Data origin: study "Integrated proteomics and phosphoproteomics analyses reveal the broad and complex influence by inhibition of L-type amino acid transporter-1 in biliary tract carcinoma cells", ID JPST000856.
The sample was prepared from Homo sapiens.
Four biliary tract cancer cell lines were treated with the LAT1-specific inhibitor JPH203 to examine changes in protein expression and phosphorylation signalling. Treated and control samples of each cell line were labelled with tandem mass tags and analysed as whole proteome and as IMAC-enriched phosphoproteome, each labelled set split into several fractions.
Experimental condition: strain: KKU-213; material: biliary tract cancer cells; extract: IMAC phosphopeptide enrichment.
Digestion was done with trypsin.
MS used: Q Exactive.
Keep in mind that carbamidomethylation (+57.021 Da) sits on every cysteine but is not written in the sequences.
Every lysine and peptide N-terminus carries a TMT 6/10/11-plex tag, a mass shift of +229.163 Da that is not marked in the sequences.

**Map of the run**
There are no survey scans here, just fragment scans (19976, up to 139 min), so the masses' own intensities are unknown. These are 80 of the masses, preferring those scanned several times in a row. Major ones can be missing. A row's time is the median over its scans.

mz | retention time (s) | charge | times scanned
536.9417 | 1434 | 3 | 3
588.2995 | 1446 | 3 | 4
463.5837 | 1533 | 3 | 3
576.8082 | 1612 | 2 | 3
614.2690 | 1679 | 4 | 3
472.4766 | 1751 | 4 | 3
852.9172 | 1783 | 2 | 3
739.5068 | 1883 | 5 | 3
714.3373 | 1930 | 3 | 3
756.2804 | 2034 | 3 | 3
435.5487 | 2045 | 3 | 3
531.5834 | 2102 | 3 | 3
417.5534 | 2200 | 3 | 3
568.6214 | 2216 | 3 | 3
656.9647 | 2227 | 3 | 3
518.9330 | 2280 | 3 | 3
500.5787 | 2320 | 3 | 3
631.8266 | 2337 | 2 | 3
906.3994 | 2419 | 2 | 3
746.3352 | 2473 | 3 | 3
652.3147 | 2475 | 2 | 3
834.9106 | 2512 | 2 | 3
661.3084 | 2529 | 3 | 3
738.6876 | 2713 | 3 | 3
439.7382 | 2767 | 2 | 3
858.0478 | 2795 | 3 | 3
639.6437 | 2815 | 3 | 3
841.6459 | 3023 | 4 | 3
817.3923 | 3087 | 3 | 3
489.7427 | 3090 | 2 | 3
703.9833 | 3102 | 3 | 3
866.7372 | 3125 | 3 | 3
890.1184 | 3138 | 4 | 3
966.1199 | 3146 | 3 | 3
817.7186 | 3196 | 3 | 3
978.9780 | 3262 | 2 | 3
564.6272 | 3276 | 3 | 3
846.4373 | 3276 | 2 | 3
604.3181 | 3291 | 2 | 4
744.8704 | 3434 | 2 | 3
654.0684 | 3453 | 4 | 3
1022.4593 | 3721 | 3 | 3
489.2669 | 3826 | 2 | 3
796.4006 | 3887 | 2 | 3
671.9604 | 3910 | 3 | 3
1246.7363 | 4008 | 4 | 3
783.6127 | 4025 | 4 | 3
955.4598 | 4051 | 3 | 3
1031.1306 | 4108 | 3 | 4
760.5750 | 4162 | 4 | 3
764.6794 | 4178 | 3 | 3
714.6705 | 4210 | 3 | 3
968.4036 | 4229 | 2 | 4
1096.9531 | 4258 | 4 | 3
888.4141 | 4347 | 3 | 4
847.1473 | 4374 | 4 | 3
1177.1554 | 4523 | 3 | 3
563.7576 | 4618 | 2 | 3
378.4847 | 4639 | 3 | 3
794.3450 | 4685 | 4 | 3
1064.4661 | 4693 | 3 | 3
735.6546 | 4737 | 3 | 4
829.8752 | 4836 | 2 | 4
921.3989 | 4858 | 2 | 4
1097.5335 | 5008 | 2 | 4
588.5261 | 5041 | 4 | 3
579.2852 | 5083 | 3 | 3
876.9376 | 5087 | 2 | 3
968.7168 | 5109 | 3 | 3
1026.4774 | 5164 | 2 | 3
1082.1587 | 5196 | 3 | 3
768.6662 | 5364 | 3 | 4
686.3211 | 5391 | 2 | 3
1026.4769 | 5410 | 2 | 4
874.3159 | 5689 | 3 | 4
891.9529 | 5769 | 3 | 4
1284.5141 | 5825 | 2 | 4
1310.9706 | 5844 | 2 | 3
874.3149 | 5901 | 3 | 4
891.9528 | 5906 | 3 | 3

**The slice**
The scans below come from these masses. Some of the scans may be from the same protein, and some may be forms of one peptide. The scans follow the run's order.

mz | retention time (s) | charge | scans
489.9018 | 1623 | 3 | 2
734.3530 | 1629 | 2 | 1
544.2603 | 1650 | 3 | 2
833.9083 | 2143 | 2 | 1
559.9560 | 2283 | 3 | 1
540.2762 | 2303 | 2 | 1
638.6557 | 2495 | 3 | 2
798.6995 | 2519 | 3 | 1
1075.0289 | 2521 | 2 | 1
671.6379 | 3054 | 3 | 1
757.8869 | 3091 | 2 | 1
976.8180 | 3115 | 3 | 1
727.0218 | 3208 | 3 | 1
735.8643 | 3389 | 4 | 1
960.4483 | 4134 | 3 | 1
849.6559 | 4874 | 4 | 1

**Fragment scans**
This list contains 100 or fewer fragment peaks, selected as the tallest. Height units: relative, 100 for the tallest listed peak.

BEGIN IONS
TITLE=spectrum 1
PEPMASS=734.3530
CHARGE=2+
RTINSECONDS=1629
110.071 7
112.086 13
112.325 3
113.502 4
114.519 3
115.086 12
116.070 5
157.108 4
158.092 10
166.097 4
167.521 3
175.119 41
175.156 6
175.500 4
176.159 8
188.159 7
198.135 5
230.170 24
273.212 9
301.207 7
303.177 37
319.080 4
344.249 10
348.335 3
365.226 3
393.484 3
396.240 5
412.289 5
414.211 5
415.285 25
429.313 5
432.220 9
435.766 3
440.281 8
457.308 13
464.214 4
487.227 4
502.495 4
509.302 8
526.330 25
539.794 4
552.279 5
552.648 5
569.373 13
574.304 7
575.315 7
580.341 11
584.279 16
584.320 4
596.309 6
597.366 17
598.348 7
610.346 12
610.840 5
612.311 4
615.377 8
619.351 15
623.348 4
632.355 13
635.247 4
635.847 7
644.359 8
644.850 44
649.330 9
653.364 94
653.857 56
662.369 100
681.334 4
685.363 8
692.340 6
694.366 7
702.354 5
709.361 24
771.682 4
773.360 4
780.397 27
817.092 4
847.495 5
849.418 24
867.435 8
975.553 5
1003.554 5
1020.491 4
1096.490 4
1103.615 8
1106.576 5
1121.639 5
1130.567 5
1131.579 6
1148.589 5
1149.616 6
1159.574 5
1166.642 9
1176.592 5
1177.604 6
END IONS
Assigned peaks: 175.119 y1; 303.177 y3; 432.220 y4; 773.360 y7; 301.207 b1; 457.308 b2; 157.108 y1-H2O; 158.092 y1-NH3; 414.211 y4-H2O; 612.311 y6-CH4SO; 709.361 y7-CH4SO; 780.397 y8-CH4SO; 440.281 b2-NH3; 526.330 b3-H3PO4; 597.366 b4-H3PO4; 396.240 b6-H3PO4++; 273.212 a1; 429.313 a2; 596.309 a3; 685.363 precursor-H3PO4++; 702.354 precursor-CH4SO++; 112.086 immonium R-NH3; 230.170 whole tag
Call: ARS[+79.9663]APPM[+15.9949]EGAR (near certain, 99%)

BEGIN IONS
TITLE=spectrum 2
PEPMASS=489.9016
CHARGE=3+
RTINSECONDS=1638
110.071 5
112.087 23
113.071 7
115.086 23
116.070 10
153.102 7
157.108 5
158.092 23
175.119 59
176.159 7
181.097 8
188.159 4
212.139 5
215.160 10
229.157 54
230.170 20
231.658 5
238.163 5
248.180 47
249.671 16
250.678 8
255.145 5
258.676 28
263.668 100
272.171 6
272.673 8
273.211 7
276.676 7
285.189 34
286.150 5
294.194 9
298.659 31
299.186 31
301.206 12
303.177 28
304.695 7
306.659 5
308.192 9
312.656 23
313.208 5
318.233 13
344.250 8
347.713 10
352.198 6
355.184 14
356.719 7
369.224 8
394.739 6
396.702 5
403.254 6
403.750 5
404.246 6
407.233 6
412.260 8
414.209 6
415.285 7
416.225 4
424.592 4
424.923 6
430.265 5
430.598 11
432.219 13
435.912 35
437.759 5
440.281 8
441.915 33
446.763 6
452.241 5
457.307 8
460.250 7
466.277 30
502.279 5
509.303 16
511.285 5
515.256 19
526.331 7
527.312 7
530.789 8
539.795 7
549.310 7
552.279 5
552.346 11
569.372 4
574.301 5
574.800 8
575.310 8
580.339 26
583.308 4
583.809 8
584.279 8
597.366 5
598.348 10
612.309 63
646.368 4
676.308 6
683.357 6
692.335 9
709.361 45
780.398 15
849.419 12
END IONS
Same neutral mass as scan 1, at another charge and at about the same time. The peaks in common include that scan's b1, b2, y1, y3 and y4.
Assigned peaks: 175.119 y1; 303.177 y3; 432.219 y4; 676.308 y6; 301.206 b1; 457.307 b2; 229.157 b2++; 312.656 b3++; 396.702 b5++; 157.108 y1-H2O; 158.092 y1-NH3; 286.150 y3-NH3; 414.209 y4-H2O; 515.256 y5-CH4SO; 612.309 y6-CH4SO; 709.361 y7-CH4SO; 780.398 y8-CH4SO; 440.281 b2-NH3; 526.331 b3-H3PO4; 263.668 b3-H3PO4++; 597.366 b4-H3PO4; 299.186 b4-H3PO4++; 347.713 b5-H3PO4++; 273.211 a1; 112.087 immonium R-NH3; 230.170 whole tag
Call: ARS[+79.9663]APPM[+15.9949]EGAR (very likely, 90%)

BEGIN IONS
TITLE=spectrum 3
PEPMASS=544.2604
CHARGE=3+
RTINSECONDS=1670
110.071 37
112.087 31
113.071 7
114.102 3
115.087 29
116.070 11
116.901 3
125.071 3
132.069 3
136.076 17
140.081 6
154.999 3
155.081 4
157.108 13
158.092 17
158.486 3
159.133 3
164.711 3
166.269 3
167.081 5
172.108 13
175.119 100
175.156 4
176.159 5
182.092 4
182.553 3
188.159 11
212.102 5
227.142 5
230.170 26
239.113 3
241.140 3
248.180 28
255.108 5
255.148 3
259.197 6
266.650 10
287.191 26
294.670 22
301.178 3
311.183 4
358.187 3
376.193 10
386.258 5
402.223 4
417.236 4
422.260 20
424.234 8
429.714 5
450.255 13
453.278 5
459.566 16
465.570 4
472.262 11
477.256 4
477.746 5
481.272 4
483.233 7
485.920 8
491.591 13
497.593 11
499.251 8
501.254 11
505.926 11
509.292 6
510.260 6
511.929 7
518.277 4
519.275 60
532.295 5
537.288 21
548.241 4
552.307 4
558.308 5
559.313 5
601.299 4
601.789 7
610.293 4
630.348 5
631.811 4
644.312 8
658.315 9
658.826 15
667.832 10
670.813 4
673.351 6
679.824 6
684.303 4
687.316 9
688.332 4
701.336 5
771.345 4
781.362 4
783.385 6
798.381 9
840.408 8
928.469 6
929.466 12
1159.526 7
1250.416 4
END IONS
Assigned peaks: 175.119 y1; 532.295 y4; 266.650 y4++; 287.191 b1; 450.255 b2; 157.108 y1-H2O; 158.092 y1-NH3; 687.316 y6-NH3; 499.251 y9-NH3++; 519.275 b3-H3PO4; 673.351 b5-H3PO4; 501.254 b8-H3PO4++; 601.789 b10-H3PO4++; 259.197 a1; 422.260 a2; 311.183 internal-PGR; 483.233 internal-PGRGD; 112.087 immonium R-NH3; 136.076 immonium Y; 230.170 whole tag
Call: GYS[+79.9663]PGRGDSNRR (near certain, 98%)

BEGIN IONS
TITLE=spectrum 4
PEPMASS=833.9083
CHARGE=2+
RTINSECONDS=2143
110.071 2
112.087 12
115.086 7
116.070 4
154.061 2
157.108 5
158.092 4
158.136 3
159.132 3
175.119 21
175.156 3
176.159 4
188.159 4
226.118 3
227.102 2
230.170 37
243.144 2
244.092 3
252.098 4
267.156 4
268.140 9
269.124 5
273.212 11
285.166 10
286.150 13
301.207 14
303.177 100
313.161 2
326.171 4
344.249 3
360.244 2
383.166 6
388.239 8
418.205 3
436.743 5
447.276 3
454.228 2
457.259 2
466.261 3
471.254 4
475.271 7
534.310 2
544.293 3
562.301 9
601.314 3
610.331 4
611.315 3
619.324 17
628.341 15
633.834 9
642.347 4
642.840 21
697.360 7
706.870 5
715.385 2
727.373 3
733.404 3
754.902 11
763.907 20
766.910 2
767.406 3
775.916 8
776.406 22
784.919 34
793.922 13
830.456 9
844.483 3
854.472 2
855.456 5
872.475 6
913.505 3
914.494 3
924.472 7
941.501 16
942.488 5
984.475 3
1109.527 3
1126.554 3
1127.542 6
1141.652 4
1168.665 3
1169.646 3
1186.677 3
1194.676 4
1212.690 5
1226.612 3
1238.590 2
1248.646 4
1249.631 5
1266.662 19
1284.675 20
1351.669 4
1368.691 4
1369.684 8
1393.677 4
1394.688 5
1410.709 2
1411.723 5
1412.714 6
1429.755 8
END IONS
Assigned peaks: 175.119 y1; 303.177 y2; 418.205 y3; 628.341 y5; 301.207 b1; 388.239 b2; 475.271 b3; 562.301 b4; 619.324 b5; 872.475 b7; 436.743 b7++; 157.108 y1-H2O; 158.092 y1-NH3; 285.166 y2-H2O; 286.150 y2-NH3; 610.331 y5-H2O; 611.315 y5-NH3; 697.360 y6-H3PO4; 457.259 b3-H2O; 544.293 b4-H2O; 601.314 b5-H2O; 854.472 b7-H2O; 855.456 b7-NH3; 941.501 b8-H3PO4; 471.254 b8-H3PO4++; 1266.662 b11-H3PO4; 633.834 b11-H3PO4++; 273.212 a1; 360.244 a2; 447.276 a3; 534.310 a4; 844.483 a7; 784.919 precursor-H3PO4++; 244.092 internal-DQ; 326.171 internal-PLD; 454.228 internal-PLDQ; 112.087 immonium R-NH3; 230.170 whole tag
Call: ASSSGPRS[+79.9663]PLDQR (near certain, 99%)

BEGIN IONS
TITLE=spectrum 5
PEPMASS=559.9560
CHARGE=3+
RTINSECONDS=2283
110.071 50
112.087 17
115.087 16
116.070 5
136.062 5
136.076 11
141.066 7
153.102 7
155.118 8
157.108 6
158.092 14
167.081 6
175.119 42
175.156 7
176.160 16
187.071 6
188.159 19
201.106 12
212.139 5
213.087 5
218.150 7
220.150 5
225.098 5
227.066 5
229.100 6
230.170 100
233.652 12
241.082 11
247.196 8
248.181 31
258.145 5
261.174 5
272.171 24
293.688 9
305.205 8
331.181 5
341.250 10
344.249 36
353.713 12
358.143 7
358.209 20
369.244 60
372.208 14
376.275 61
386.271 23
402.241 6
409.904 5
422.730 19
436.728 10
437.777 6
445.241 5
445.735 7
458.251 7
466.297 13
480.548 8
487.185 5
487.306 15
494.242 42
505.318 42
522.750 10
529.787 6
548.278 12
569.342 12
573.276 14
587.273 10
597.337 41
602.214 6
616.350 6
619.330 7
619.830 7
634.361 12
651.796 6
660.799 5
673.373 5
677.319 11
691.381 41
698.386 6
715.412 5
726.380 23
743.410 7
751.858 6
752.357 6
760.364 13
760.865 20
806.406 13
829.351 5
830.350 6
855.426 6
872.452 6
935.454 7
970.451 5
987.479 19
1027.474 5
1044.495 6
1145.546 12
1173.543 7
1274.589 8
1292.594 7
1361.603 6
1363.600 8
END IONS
Assigned peaks: 376.275 y1; 505.318 y2; 634.361 y3; 691.381 y4; 806.406 y5; 935.454 y6; 1292.594 y9; 386.271 b1; 743.410 b4; 372.208 b4++; 872.452 b5; 436.728 b5++; 987.479 b6; 494.242 b6++; 1044.495 b7; 522.750 b7++; 1173.543 b8; 587.273 b8++; 651.796 b9++; 487.306 y2-H2O; 616.350 y3-H2O; 673.373 y4-H2O; 1274.589 y9-H2O; 466.297 b2-NH3; 233.652 b2-NH3++; 597.337 b3-NH3; 726.380 b4-NH3; 855.426 b5-NH3; 970.451 b6-NH3; 1027.474 b7-NH3; 715.412 a4; 1145.546 a8; 358.143 internal-PME; 487.185 internal-PMEE; 602.214 internal-PMEED; 112.087 immonium R-NH3; 230.170 whole tag
Call: RPMEEDGEEK (near certain, 99%)

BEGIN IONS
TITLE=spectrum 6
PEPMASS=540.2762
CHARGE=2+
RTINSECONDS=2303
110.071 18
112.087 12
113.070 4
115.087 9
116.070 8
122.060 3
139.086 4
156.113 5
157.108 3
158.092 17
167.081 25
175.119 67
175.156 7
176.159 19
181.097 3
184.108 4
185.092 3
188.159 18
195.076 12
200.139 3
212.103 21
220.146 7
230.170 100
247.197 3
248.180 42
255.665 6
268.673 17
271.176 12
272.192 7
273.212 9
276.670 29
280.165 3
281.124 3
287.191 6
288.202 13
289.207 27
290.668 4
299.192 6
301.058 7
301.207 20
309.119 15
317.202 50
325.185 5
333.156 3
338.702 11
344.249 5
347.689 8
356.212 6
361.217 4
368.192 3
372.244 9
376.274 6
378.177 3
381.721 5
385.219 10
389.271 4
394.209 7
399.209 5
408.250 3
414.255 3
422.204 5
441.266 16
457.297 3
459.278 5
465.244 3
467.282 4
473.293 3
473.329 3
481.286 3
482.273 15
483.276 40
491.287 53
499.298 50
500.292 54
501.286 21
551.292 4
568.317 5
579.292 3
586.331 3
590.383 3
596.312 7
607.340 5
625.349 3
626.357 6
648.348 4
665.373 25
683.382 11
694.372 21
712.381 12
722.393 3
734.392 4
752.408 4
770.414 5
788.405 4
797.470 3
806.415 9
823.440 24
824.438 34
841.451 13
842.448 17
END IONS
Assigned peaks: 175.119 y1; 288.202 y2; 499.298 y4; 317.202 b1; 414.255 b2; 157.108 y1-H2O; 158.092 y1-NH3; 271.176 y2-NH3; 385.219 y3-NH3; 481.286 y4-H2O; 482.273 y4-NH3; 568.317 y5-H3PO4; 665.373 y6-H3PO4; 483.276 b3-H3PO4; 694.372 b5-H3PO4; 289.207 a1; 491.287 precursor-H3PO4++; 325.185 internal-PNI; 112.087 immonium R-NH3; 230.170 whole tag
Call: SPS[+79.9663]PNIR (near certain, 98%)

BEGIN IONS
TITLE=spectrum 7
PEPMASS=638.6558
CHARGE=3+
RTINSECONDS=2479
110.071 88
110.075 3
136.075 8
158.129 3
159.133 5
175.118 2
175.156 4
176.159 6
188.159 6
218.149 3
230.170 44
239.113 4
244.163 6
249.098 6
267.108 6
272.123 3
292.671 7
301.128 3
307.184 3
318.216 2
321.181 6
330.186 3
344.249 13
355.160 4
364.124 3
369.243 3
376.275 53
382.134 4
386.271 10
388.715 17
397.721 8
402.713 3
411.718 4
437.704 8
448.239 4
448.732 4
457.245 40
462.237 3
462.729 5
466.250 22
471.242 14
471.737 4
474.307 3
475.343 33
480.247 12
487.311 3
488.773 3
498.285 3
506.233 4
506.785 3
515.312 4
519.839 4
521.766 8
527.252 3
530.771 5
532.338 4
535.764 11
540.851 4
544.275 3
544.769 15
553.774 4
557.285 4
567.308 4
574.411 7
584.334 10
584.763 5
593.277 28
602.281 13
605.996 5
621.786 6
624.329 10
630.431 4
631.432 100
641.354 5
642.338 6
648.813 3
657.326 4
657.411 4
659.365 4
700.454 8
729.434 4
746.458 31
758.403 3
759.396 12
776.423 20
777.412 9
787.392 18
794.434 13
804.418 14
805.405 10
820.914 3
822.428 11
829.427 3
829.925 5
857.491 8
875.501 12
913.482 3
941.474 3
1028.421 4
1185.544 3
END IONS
Assigned peaks: 376.275 y1; 475.343 y2; 574.411 y3; 631.432 y4; 746.458 y5; 875.501 y6; 506.785 y7++; 386.271 b1; 515.312 b2; 659.365 b4; 330.186 b4++; 729.434 y5-NH3; 857.491 y6-H2O; 498.285 b2-NH3; 584.334 b3-H2O; 292.671 b3-H2O++; 641.354 b4-H2O; 642.338 b4-NH3; 321.181 b4-H2O++; 605.996 precursor-H3PO4+++; 239.113 internal-HE-CO; 249.098 internal-HE-H2O; 267.108 internal-HE; 272.123 internal-N[+0.9840]GV; 364.124 internal-HEN[+0.9840]-H2O; 382.134 internal-HEN[+0.9840]; 110.071 immonium H; 136.075 immonium Y; 230.170 whole tag
Call: RESGY[+79.9663]HEN[+0.9840]GVVK (likely, 75%) or RES[+79.9663]GYHENGVVK picked at isotope +1 (long shot, 15%)

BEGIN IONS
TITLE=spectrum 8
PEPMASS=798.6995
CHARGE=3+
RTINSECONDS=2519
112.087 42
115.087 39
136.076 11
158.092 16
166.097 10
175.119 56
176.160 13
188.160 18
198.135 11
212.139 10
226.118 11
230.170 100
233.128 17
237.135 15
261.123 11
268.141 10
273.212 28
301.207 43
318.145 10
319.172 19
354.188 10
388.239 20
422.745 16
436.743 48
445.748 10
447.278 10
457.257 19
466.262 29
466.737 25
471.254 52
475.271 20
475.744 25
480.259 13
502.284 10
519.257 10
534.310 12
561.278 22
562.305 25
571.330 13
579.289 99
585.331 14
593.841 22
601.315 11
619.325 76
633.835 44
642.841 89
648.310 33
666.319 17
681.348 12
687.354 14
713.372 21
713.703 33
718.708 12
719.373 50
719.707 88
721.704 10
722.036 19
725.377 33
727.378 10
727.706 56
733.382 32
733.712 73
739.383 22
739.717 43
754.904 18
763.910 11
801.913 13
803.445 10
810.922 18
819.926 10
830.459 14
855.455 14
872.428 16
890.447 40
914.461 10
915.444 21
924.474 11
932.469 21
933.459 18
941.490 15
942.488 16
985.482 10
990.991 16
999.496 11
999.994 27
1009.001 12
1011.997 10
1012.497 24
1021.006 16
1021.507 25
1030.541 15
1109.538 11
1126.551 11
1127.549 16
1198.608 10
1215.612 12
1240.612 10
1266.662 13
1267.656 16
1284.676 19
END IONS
Compared with scan 4, the neutral mass is about 727.27 Da heavier. Recurring here: scan 4's b1, b2, b3, b4, b5, b7++ and y1.
Assigned peaks: 175.119 y1; 319.172 y3; 579.289 y5; 301.207 b1; 388.239 b2; 475.271 b3; 562.305 b4; 619.325 b5; 436.743 b7++; 158.092 y1-NH3; 561.278 y5-H2O; 648.310 y6-H3PO4; 932.469 y8-H3PO4; 466.737 y8-H3PO4++; 457.257 b3-H2O; 601.315 b5-H2O; 855.455 b7-NH3; 471.254 b8-H3PO4++; 1266.662 b11-H3PO4; 633.835 b11-H3PO4++; 273.212 a1; 447.278 a3; 534.310 a4; 318.145 internal-PYG; 112.087 immonium R-NH3; 136.076 immonium Y; 230.170 whole tag; 1267.656 b11-H3PO4 isotope
Call: ASSSGPRS[+79.9663]PLDQRS[+79.9663]PYGSR (near certain, 99%)

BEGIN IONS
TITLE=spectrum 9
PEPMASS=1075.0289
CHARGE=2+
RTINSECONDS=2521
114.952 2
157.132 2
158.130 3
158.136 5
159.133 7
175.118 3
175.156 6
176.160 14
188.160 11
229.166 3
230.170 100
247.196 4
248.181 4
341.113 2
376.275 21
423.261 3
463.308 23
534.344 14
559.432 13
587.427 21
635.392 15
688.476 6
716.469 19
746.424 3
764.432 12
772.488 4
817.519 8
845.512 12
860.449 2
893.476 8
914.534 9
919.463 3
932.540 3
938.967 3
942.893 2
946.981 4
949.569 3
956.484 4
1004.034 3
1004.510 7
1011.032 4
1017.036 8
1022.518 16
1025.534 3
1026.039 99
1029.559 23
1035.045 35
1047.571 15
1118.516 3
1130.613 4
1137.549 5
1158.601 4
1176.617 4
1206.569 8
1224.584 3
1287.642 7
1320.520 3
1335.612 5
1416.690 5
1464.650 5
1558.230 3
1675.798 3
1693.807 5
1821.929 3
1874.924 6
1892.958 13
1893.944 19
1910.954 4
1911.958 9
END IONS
Assigned peaks: 376.275 y1; 463.308 y2; 534.344 y3; 635.392 y4; 764.432 y5; 893.476 y6; 1022.518 y7; 1137.549 y8; 587.427 b1; 716.469 b2; 845.512 b3; 746.424 y5-H2O; 1004.510 y7-H2O; 1206.569 y9-H3PO4; 1335.612 y10-H3PO4; 1464.650 y11-H3PO4; 914.534 b4-H3PO4; 1029.559 b5-H3PO4; 1158.601 b6-H3PO4; 1287.642 b7-H3PO4; 1416.690 b8-H3PO4; 1675.798 b11-H3PO4; 559.432 a1; 688.476 a2; 817.519 a3; 1026.039 precursor-H3PO4++; 230.170 whole tag
Call: KEES[+79.9663]DEEETASK (near certain, 99%)

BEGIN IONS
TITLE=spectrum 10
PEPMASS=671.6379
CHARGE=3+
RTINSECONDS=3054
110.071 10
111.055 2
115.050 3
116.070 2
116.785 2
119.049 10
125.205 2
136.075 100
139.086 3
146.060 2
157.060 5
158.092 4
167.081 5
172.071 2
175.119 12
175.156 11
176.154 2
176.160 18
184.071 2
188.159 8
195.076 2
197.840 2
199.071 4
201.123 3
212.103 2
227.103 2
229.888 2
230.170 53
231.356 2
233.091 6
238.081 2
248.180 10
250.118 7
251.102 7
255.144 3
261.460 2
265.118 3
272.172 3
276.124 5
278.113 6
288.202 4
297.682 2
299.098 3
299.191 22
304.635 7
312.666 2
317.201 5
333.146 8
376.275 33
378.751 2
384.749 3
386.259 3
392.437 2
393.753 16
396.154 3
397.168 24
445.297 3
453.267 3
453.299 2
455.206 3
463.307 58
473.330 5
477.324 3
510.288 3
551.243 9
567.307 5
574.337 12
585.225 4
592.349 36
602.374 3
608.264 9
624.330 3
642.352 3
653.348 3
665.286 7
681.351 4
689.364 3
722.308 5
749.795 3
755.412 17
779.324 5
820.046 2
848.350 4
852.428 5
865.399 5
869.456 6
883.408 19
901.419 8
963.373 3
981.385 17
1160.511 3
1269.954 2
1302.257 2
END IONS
Assigned peaks: 376.275 y1; 463.307 y2; 592.349 y3; 755.412 y4; 869.456 y5; 397.168 b1; 551.243 b3; 608.264 b4; 665.286 b5; 722.308 b6; 779.324 b7; 981.385 b9; 445.297 y2-H2O; 574.337 y3-H2O; 852.428 y5-NH3; 453.267 b3-H3PO4; 510.288 b4-H3PO4; 567.307 b5-H3PO4; 624.330 b6-H3PO4; 681.351 b7-H3PO4; 848.350 b8-H2O; 883.408 b9-H3PO4; 963.373 b9-H2O; 1160.511 b11-H3PO4; 115.050 internal-GG; 172.071 internal-GGG; 212.103 internal-PGG; 250.118 internal-YN-CO; 278.113 internal-YN; 136.075 immonium Y; 230.170 whole tag
Call: S[+79.9663]PGGGGGSDYNYESK (near certain, 99%)

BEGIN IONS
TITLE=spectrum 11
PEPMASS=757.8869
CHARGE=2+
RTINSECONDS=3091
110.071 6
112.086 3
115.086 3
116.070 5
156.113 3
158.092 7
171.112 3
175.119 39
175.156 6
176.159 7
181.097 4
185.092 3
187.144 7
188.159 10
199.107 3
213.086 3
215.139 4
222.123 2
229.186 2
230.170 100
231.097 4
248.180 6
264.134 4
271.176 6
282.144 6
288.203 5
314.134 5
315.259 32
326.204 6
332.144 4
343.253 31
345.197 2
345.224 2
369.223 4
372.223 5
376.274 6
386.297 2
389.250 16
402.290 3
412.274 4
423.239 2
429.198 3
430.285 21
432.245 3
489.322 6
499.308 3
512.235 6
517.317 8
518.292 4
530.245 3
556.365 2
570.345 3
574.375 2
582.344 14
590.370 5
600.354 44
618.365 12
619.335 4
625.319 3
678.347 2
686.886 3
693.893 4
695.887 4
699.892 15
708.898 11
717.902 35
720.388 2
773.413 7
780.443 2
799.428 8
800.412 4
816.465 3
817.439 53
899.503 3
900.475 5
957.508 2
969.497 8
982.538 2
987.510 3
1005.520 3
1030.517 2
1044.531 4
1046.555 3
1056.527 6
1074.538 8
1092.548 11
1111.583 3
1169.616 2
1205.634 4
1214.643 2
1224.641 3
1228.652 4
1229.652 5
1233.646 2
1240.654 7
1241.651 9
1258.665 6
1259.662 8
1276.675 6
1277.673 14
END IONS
Assigned peaks: 175.119 y1; 288.203 y2; 389.250 y3; 518.292 y4; 619.335 y5; 720.388 y6; 817.439 y7; 343.253 b1; 430.285 b2; 517.317 b3; 158.092 y1-NH3; 271.176 y2-NH3; 372.223 y3-NH3; 799.428 y7-H2O; 800.412 y7-NH3; 900.475 y8-H3PO4; 987.510 y9-H3PO4; 1074.538 y10-H3PO4; 412.274 b2-H2O; 499.308 b3-H2O; 600.354 b4-H3PO4; 899.503 b7-H3PO4; 315.259 a1; 402.290 a2; 489.322 a3; 708.898 precursor-H3PO4++; 171.112 internal-PT-CO; 181.097 internal-PT-H2O; 187.144 internal-TI-CO; 199.107 internal-PT; 213.086 internal-TE-H2O; 215.139 internal-TI; 231.097 internal-TE; 314.134 internal-TTE-H2O; 332.144 internal-TTE; 429.198 internal-PTTE; 530.245 internal-PTTET; 112.086 immonium R-NH3; 230.170 whole tag
Call: ISST[+79.9663]PTTETIR (near certain, 99%)

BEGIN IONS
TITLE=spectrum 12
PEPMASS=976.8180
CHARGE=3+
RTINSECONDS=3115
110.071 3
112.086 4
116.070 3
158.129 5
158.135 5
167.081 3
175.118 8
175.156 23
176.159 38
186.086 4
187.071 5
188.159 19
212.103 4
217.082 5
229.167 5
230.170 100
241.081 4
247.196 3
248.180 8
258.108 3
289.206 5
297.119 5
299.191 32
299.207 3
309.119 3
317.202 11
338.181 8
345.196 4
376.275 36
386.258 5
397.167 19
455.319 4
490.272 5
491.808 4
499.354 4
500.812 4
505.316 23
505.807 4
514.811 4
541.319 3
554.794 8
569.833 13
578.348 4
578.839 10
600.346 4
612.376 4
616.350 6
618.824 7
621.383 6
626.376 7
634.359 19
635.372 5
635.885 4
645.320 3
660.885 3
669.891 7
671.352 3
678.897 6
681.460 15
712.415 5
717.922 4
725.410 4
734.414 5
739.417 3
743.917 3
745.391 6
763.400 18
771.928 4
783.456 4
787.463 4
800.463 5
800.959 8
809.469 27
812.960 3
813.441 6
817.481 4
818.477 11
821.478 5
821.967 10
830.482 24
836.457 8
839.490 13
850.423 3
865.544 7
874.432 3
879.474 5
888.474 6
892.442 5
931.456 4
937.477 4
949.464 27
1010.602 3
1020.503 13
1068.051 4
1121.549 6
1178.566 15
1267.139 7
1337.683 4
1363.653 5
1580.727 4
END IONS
Assigned peaks: 376.275 y1; 505.316 y2; 634.359 y3; 763.400 y4; 892.442 y5; 949.464 y6; 1020.503 y7; 1121.549 y8; 1178.566 y9; 1363.653 y11; 397.167 b1; 490.272 b4++; 554.794 b5++; 618.824 b7++; 616.350 y3-H2O; 745.391 y4-H2O; 874.432 y5-H2O; 931.456 y6-H2O; 1010.602 b5-H3PO4; 505.807 b5-H3PO4++; 541.319 b6-H3PO4++; 569.833 b7-H3PO4++; 626.376 b8-H3PO4++; 669.891 b9-H3PO4++; 734.414 b10-H3PO4++; 258.108 internal-EAG; 712.415 internal-PKQE; 783.456 internal-PKQEA; 230.170 whole tag
Call: S[+79.9663]PKQEAGISEGQGTAGEEEEK (near certain, 99%)

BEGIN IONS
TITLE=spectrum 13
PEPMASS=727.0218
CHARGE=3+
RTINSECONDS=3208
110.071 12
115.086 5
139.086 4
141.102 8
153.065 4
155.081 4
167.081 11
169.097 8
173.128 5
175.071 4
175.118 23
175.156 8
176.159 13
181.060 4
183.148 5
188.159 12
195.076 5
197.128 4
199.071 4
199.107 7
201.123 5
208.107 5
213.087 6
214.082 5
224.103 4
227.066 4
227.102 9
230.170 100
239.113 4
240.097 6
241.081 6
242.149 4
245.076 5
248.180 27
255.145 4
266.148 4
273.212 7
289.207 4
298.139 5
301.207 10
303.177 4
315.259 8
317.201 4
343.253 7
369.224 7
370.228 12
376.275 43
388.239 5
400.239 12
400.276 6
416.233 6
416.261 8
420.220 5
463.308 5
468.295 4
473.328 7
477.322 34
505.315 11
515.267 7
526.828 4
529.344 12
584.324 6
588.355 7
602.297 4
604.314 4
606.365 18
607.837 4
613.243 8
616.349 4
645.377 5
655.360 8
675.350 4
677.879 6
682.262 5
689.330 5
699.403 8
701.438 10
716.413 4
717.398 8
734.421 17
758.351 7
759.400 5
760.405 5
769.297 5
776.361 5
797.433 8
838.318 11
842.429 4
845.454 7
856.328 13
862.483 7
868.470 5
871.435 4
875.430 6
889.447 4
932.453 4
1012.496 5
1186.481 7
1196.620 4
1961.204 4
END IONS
Assigned peaks: 376.275 y1; 477.322 y2; 606.365 y3; 734.421 y4; 862.483 y5; 317.201 b1; 613.243 b3; 588.355 y3-H2O; 716.413 y4-H2O; 717.398 y4-NH3; 845.454 y5-NH3; 400.239 b2-H3PO4; 515.267 b3-H3PO4; 602.297 b4-H3PO4; 682.262 b4-H2O; 689.330 b5-H3PO4; 769.297 b5-H2O; 776.361 b6-H3PO4; 856.328 b6-H2O; 875.430 b7-H3PO4; 1186.481 b10-H2O; 289.207 a1; 230.170 whole tag
Call: ST[+79.9663]DSSSVSGSLQQETK (very likely, 95%)

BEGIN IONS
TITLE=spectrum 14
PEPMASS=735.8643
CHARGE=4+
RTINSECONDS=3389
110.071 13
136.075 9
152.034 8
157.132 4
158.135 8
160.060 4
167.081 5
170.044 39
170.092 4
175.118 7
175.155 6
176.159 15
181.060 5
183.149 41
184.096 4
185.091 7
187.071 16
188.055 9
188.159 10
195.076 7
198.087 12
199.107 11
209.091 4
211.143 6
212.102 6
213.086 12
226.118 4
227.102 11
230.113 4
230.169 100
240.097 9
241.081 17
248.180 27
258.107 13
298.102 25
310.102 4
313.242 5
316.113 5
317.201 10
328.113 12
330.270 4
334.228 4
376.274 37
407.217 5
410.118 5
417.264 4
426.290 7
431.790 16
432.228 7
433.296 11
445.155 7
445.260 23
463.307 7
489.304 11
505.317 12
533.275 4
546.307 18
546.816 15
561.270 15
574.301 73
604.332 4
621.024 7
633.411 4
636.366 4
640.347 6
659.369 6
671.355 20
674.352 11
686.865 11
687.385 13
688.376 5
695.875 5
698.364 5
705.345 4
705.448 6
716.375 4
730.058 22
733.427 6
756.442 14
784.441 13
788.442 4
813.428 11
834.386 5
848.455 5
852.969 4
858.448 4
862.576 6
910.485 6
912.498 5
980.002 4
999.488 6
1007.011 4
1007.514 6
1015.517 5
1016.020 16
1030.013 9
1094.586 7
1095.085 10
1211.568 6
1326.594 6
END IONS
Assigned peaks: -
Call: unassigned

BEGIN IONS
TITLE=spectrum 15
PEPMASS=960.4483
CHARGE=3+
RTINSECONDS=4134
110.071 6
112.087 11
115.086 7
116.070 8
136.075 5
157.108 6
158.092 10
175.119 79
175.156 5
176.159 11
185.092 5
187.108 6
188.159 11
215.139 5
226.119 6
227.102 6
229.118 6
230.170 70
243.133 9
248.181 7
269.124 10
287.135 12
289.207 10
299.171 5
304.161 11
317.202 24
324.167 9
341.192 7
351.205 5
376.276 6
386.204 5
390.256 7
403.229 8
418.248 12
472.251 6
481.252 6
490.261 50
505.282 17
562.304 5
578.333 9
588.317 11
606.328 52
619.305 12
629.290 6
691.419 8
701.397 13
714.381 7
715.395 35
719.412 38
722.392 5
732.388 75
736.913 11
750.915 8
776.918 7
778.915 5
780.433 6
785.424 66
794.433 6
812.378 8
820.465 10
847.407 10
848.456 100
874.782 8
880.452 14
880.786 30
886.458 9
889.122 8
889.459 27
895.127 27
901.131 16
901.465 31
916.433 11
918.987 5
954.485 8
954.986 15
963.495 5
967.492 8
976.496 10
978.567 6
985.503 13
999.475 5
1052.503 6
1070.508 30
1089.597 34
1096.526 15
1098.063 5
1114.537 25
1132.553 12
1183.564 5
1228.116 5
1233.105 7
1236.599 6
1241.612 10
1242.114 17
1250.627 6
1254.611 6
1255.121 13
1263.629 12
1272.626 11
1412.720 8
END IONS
Assigned peaks: 175.119 y1; 304.161 y2; 403.229 y3; 490.261 y4; 619.305 y5; 732.388 y6; 847.407 y7; 317.202 b1; 418.248 b2; 505.282 b3; 606.328 b4; 719.412 b5; 848.456 b6; 1089.597 b8; 715.395 b11++; 750.915 b12++; 157.108 y1-H2O; 158.092 y1-NH3; 287.135 y2-NH3; 386.204 y3-NH3; 472.251 y4-H2O; 714.381 y6-H2O; 916.433 y8-H3PO4; 1114.537 y10-H3PO4; 588.317 b4-H2O; 701.397 b5-H2O; 785.424 b13-H3PO4++; 289.207 a1; 390.256 a2; 578.333 a4; 691.419 a5; 820.465 a6; 185.092 internal-PS; 187.108 internal-SV; 215.139 internal-TL; 226.119 internal-QP; 229.118 internal-DI; 243.133 internal-LE; 341.192 internal-PSR; 112.087 immonium R-NH3; 230.170 whole tag
Call: STSTLEIQPSRAS[+79.9663]PTS[+79.9663]DIESVER (likely, 80%) or STSTLEIQPSRAS[+79.9663]PT[+79.9663]SDIESVER (long shot, 20%)
Positional isomers that this scan does not fully resolve.

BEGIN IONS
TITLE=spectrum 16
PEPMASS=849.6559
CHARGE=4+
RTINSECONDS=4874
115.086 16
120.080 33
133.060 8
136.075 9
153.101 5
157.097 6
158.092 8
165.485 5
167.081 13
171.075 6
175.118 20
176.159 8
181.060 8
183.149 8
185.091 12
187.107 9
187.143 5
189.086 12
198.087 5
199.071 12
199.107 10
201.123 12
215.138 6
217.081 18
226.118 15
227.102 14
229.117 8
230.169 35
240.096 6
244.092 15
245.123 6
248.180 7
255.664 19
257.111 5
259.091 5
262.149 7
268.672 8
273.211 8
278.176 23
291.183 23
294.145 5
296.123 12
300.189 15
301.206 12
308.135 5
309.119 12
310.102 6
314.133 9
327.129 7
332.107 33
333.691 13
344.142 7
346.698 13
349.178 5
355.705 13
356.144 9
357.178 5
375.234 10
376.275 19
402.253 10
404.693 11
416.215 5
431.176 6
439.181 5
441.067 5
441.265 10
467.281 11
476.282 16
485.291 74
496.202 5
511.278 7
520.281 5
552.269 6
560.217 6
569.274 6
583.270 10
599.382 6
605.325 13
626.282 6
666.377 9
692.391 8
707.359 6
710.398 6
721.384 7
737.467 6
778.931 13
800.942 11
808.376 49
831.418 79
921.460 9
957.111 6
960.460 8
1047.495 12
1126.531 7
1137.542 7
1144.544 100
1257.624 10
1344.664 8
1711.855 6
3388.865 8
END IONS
Assigned peaks: 175.118 y1; 262.149 y2; 375.234 y3; 476.282 y4; 605.325 y5; 831.418 y7; 416.215 y7++; 960.460 y8; 1047.495 y9; 1144.544 y10; 1257.624 y11; 1344.664 y12; 301.206 b1; 402.253 b2; 583.270 b3; 808.376 b5; 921.460 b6; 1137.542 b8; 158.092 y1-NH3; 245.123 y2-NH3; 1126.531 y10-H2O; 485.291 b3-H3PO4; 710.398 b5-H3PO4; 273.211 a1; 296.123 internal-PSE-H2O; 314.133 internal-PSE; 332.107 internal-SED; 344.142 internal-DLD; 356.144 internal-EPE; 357.178 internal-LDQ; 431.176 internal-DVSE; 230.169 whole tag
Call: ATT[+79.9663]PQLTDVSEDLDQQSLPSEPEETLSR (near certain, 98%)

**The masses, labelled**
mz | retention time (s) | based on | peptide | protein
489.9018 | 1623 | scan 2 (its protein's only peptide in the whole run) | ARS[+79.9663]APPM[+15.9949]EGAR | PTOV1 (rests on one peptide)
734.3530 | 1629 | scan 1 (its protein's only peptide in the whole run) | ARS[+79.9663]APPM[+15.9949]EGAR | PTOV1 (rests on one peptide)
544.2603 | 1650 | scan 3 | GYS[+79.9663]PGRGDSNRR | BCLAF3
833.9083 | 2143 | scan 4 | ASSSGPRS[+79.9663]PLDQR | CHD1
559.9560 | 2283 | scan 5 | RPMEEDGEEK | ILF3
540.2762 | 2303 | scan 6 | SPS[+79.9663]PNIR | BCLAF3
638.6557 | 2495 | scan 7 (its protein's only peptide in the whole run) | RESGY[+79.9663]HEN[+0.9840]GVVK (modification uncertain) | TRAM2 (rests on one peptide)
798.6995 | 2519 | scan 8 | ASSSGPRS[+79.9663]PLDQRS[+79.9663]PYGSR | CHD1
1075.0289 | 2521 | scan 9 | KEES[+79.9663]DEEETASK | KIAA1671
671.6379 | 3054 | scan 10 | S[+79.9663]PGGGGGSDYNYESK | ILF3
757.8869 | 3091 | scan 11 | ISST[+79.9663]PTTETIR | ATAD5
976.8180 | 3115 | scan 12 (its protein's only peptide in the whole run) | S[+79.9663]PKQEAGISEGQGTAGEEEEK | DENR (rests on one peptide)
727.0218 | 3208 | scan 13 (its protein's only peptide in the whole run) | ST[+79.9663]DSSSVSGSLQQETK | CAAP1 (rests on one peptide)
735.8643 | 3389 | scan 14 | unassigned | -
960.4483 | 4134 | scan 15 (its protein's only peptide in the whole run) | STSTLEIQPSRAS[+79.9663]PTS[+79.9663]DIESVER (site uncertain) | DCAF5 (rests on one peptide)
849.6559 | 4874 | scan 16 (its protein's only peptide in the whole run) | ATT[+79.9663]PQLTDVSEDLDQQSLPSEPEETLSR | RETREG2 (rests on one peptide)

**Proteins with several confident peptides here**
- Scans 3 and 6: 2 peptides of BCLAF1 and THRAP3 family member 3 (BCLAF3, A2AJT9). These scans cover residues 78-84 and 98-109 of its 711 residues.
- Scans 4 and 8: 2 peptides of Chromodomain-helicase-DNA-binding protein 1 (CHD1, O14646). These scans cover residues 1670-1688 of its 1710 residues.
- Scans 5 and 10: 2 peptides of Interleukin enhancer-binding factor 3 (ILF3, Q12906). These scans cover residues 372-381 and 792-806 of its 894 residues.